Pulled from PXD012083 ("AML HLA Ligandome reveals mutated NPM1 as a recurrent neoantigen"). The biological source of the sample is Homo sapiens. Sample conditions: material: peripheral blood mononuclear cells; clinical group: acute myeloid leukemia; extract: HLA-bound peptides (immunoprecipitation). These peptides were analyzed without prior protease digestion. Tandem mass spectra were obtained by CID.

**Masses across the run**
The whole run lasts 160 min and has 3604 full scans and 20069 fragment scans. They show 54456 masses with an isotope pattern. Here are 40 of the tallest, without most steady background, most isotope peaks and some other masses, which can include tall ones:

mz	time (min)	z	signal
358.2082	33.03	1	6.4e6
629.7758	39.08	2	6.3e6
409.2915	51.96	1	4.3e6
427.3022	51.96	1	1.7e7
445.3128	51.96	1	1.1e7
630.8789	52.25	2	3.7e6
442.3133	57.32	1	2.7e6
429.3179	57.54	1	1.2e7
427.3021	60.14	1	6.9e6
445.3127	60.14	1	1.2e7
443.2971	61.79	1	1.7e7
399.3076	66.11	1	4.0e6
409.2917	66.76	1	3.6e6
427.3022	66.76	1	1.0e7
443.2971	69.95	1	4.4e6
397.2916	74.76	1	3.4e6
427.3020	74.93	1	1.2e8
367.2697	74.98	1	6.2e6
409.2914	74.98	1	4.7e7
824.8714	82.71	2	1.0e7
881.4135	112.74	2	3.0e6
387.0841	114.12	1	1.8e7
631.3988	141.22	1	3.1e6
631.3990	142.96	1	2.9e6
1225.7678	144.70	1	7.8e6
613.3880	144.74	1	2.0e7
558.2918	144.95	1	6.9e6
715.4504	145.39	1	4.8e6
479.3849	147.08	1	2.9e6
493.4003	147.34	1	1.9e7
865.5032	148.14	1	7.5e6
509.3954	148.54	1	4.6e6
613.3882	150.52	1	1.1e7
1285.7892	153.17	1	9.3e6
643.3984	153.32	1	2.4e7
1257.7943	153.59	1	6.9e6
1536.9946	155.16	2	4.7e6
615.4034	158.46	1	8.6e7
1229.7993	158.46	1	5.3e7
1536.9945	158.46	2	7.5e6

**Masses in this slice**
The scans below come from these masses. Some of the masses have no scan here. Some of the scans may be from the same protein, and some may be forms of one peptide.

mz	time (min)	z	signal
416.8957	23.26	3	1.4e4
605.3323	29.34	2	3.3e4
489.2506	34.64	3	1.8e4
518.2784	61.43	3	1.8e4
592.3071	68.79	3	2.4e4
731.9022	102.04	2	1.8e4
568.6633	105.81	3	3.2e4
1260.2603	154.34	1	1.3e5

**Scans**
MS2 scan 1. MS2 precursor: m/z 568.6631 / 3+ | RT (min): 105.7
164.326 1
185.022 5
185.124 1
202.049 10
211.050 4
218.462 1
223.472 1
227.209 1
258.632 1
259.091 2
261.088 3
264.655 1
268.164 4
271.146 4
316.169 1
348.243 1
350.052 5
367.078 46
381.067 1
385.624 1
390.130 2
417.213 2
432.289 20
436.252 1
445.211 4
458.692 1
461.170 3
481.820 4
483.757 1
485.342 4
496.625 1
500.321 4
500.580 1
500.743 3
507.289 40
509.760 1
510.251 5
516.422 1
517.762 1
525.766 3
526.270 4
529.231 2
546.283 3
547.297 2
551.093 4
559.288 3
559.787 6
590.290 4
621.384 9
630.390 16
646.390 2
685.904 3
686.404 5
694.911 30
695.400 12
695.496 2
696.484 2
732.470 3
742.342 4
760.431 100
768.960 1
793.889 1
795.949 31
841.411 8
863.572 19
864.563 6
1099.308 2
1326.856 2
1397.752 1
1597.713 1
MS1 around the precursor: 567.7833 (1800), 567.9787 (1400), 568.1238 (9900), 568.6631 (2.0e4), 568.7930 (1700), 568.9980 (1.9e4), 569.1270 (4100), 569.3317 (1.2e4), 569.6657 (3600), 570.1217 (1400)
Peaks accounted for:
485.342	y4
348.243	y6++ +PL
863.572	y8 +PA
432.289	y8++
481.820	y9++ +V
630.390	y12++ +EPA
694.911	y13++ +E
760.431	y14++ +M
507.289	y14+++
795.949	y15++ +A
316.169	b3 +IAM
445.211	b4 +E
742.342	b7 +EPA
841.411	b8 +V
621.384	y12-H2O++
685.904	y13-H2O++
686.404	y13-NH3++
417.213	a4
259.091	EE internal
261.088	ME internal
268.164	PAV internal
390.130	MEE internal
436.252	PAVPA internal
461.170	AMEE internal
Plausible peptides: {"IAMEEPAVPAPLPKKI": "secure, 99%"}

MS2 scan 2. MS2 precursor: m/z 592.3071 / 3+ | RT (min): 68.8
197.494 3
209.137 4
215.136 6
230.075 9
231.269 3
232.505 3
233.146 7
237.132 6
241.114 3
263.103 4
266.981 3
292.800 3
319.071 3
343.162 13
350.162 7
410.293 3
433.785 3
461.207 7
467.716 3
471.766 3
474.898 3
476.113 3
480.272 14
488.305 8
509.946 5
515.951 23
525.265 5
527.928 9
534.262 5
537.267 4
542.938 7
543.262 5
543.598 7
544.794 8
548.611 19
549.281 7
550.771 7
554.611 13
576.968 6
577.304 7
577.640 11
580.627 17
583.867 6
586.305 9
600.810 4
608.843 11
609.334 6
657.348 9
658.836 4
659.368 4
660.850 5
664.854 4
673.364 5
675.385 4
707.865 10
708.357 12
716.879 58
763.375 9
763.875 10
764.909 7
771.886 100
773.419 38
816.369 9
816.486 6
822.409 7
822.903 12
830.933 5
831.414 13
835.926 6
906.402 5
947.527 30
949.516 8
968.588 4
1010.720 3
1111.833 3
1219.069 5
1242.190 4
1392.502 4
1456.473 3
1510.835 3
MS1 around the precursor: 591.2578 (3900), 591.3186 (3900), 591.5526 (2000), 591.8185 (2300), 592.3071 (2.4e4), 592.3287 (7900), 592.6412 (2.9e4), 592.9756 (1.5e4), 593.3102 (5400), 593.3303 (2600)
Peaks accounted for:
233.146	y2 +TI
675.385	y6
480.272	y8++ +QR
544.794	y9++ +E
608.843	y10++ +K
673.364	y11++ +E
716.879	y12++ +S
773.419	y13++ +I
515.951	y13+++
830.933	y14++ +D
230.075	b2 +ND
343.162	b3 +I
816.369	b7
550.771	b9++ +QR
771.886	b13++
822.409	b14++ +T
215.136	y2-H2O
471.766	y8-NH3++
664.854	y11-NH3++
707.865	y12-H2O++
708.357	y12-NH3++
764.909	y13-NH3++
763.375	b13-NH3++
586.305	precursor-H2O+++
763.875	b13-NH3++ isotope
Plausible peptides: {"NDISEKEQRWGAKTI": "secure, 99%"}

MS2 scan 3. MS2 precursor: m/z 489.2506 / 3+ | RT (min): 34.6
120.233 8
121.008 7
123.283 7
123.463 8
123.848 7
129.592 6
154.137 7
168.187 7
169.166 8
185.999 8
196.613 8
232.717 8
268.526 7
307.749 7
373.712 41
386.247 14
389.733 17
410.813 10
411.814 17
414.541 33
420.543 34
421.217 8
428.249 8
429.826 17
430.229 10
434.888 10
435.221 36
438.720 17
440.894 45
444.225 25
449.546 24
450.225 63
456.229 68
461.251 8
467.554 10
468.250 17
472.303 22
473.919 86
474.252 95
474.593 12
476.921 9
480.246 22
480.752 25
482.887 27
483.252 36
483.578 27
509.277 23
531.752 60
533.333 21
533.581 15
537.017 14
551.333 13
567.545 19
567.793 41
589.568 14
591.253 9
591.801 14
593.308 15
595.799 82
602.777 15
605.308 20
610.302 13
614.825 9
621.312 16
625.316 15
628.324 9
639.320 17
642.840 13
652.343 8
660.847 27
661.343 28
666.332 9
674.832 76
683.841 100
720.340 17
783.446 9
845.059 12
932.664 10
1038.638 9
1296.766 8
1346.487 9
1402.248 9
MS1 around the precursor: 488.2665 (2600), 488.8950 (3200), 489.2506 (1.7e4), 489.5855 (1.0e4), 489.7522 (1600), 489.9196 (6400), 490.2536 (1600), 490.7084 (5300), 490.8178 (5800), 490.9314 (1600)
Peaks accounted for:
373.712	y7++
509.277	y9++ +RD
605.308	b5
720.340	b6 +D
438.720	b7++ +R
531.752	b9++ +AD
595.799	b10++ +K
639.320	b11++ +S
674.832	b12++ +A
614.825	y11-NH3++
642.840	y12-H2O++
483.252	precursor-H2O+++
483.578	precursor-NH3+++
Plausible peptides: {"YGVERDRADKSAV": "secure, 99%"}

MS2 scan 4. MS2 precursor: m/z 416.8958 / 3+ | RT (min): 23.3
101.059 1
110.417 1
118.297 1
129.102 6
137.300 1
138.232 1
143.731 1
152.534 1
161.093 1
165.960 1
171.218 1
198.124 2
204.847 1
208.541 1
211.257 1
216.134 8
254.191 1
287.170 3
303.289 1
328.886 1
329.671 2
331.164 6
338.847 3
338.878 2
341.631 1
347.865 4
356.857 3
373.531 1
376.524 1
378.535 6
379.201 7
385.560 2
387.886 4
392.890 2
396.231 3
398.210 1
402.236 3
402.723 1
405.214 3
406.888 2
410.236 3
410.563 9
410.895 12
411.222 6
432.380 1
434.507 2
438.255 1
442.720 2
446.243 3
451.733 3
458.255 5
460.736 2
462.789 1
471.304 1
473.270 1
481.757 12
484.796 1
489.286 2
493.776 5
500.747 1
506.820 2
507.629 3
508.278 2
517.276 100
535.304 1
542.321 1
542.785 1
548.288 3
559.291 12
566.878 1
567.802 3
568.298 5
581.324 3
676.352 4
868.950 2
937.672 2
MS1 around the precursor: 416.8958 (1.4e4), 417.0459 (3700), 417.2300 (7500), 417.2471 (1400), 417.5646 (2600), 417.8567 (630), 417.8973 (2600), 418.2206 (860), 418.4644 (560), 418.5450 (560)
Peaks accounted for:
548.288	y4
676.352	y5 +Q
402.723	y6++ +K
446.243	y7++ +S
481.757	y8++ +A
517.276	y9++ +A
581.324	y10++ +K
387.886	y10+++
216.134	b2 +SK
287.170	b3 +A
493.776	b9++
559.291	b10++ +M
329.671	y5-H2O++
508.278	y9-H2O++
198.124	b2-H2O
410.895	precursor-H2O+++
411.222	precursor-NH3+++
Plausible peptides: {"SKAASKQREML": "secure, 99%"}

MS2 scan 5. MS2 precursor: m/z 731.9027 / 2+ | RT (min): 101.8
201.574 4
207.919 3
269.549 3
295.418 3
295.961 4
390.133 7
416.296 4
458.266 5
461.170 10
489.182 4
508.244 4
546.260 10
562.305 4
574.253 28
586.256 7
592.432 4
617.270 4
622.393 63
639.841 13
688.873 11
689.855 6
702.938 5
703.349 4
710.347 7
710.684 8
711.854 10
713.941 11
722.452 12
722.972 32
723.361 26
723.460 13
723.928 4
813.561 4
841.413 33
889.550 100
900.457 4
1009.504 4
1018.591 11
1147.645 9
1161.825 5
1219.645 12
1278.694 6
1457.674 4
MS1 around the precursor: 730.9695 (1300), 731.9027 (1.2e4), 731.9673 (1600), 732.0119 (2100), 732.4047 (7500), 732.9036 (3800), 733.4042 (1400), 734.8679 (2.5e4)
Relative to scan 1, the neutral mass is about 241.18 Da lighter. Shared peaks include scan 1's b8. Moved by the same mass, divided by the ion's charge: that scan's y8 to 622.393 (y6 here), y14++ to 639.841 (y12++ here).
Peaks accounted for:
622.393	y6
889.550	y9 +PAV
1018.591	y10 +E
1147.645	y11 +E
1278.694	y12 +M
639.841	y12++
574.253	b5
841.413	b8 +PAV
1009.504	b10 +PA
1219.645	b12 +PL
546.260	a5
390.133	MEE internal
461.170	AMEE internal
Plausible peptides: {"IAMEEPAVPAPLPK": "secure, 99%"}

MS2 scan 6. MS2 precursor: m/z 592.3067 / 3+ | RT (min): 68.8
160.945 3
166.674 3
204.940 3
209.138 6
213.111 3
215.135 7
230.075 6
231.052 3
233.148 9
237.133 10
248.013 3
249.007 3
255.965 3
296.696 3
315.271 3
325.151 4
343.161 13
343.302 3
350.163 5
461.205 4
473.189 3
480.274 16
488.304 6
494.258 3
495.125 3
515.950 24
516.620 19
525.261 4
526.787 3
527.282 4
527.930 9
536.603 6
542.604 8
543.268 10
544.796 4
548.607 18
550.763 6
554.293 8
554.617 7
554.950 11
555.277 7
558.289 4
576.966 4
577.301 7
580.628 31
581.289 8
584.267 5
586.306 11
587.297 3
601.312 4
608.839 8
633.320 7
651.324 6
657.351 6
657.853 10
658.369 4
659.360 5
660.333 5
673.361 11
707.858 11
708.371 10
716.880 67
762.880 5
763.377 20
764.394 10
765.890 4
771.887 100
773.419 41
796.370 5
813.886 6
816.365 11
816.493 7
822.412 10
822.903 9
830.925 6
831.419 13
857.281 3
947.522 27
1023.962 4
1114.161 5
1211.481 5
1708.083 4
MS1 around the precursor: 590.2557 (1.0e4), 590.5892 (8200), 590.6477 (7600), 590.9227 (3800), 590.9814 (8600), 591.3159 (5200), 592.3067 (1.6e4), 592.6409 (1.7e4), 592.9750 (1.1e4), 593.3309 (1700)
Same precursor as scan 2 and at about the same time. Recurring here: that scan's y8++, y9++, y10++, y11++, y12++, y13++, y13+++ and y14++.
Peaks accounted for:
233.148	y2 +TI
480.274	y8++
544.796	y9++ +E
608.839	y10++ +K
673.361	y11++ +E
716.880	y12++ +S
773.419	y13++ +I
515.950	y13+++
830.925	y14++ +D
554.293	y14+++
230.075	b2 +ND
343.161	b3 +I
816.365	b7
550.763	b9++ +QR
771.887	b13++
822.412	b14++ +T
215.135	y2-H2O
707.858	y12-H2O++
708.371	y12-NH3++
325.151	b3-H2O
762.880	b13-H2O++
763.377	b13-NH3++
813.886	b14-NH3++
586.306	precursor-H2O+++
Plausible peptides: {"NDISEKEQRWGAKTI": "secure, 99%"}

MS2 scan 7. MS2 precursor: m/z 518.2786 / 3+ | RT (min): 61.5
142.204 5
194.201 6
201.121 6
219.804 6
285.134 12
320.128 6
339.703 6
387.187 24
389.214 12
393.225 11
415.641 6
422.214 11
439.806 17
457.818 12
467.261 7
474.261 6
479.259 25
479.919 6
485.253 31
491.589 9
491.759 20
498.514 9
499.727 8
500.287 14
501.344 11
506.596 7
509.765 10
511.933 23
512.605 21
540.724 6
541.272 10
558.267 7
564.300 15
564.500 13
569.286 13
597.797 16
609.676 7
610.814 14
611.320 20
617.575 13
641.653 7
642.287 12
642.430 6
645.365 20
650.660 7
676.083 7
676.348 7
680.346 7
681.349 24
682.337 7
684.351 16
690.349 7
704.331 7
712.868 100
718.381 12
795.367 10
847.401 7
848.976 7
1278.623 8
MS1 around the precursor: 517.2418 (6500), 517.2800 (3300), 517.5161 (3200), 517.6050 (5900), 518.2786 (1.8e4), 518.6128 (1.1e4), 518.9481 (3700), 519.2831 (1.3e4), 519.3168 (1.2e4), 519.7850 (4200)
Peaks accounted for:
389.214	y3 +DRV
645.365	y5 +QK
610.814	y11++
684.351	y12++ +F
712.868	y13++ +G
795.367	b8
718.381	b13++
500.287	y4-NH3
558.267	b6-NH3
509.765	b10-H2O++
512.605	precursor-NH3+++
611.320	y11++ isotope
Plausible peptides: {"KGFGGQYGIQKDRV": "secure, 99%"}

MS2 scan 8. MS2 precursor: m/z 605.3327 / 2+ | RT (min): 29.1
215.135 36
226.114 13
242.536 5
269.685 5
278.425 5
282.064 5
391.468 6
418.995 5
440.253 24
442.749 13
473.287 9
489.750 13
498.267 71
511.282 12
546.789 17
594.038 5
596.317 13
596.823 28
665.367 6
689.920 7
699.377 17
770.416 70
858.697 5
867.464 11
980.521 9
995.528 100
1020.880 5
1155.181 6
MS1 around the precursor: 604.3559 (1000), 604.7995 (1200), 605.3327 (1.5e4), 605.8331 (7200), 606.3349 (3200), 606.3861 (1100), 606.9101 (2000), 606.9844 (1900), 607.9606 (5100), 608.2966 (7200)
Peaks accounted for:
215.135	y2 +PV
440.253	y4 +PQ
511.282	y5 +A
980.521	y9
473.287	b4
699.377	b6 +PE
770.416	b7 +A
867.464	b8 +P
995.528	b9 +Q
498.267	b9++
546.789	b10++ +P
489.750	b9-NH3++
596.317	precursor-H2O++
596.823	precursor-NH3++
Plausible peptides: {"TKRSPEAPQPV": "secure, 99%"}

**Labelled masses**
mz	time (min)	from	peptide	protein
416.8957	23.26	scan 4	SKAASKQREML	NUCKS1
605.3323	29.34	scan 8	TKRSPEAPQPV	HCLS1
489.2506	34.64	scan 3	YGVERDRADKSAV	HCLS1
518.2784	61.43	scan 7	KGFGGQYGIQKDRV	HCLS1
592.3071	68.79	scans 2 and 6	NDISEKEQRWGAKTI	HCLS1
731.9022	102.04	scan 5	IAMEEPAVPAPLPK	HCLS1
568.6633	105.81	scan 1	IAMEEPAVPAPLPKKI	HCLS1
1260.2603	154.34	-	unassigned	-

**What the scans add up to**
- Scans 1, 2, 3, 5, 6, 7 and 8: 6 peptides of Hematopoietic lineage cell-specific protein (HCLS1, P14317). These scans cover residues 29-43, 124-136, 192-205 and 272-298 of its 486 residues.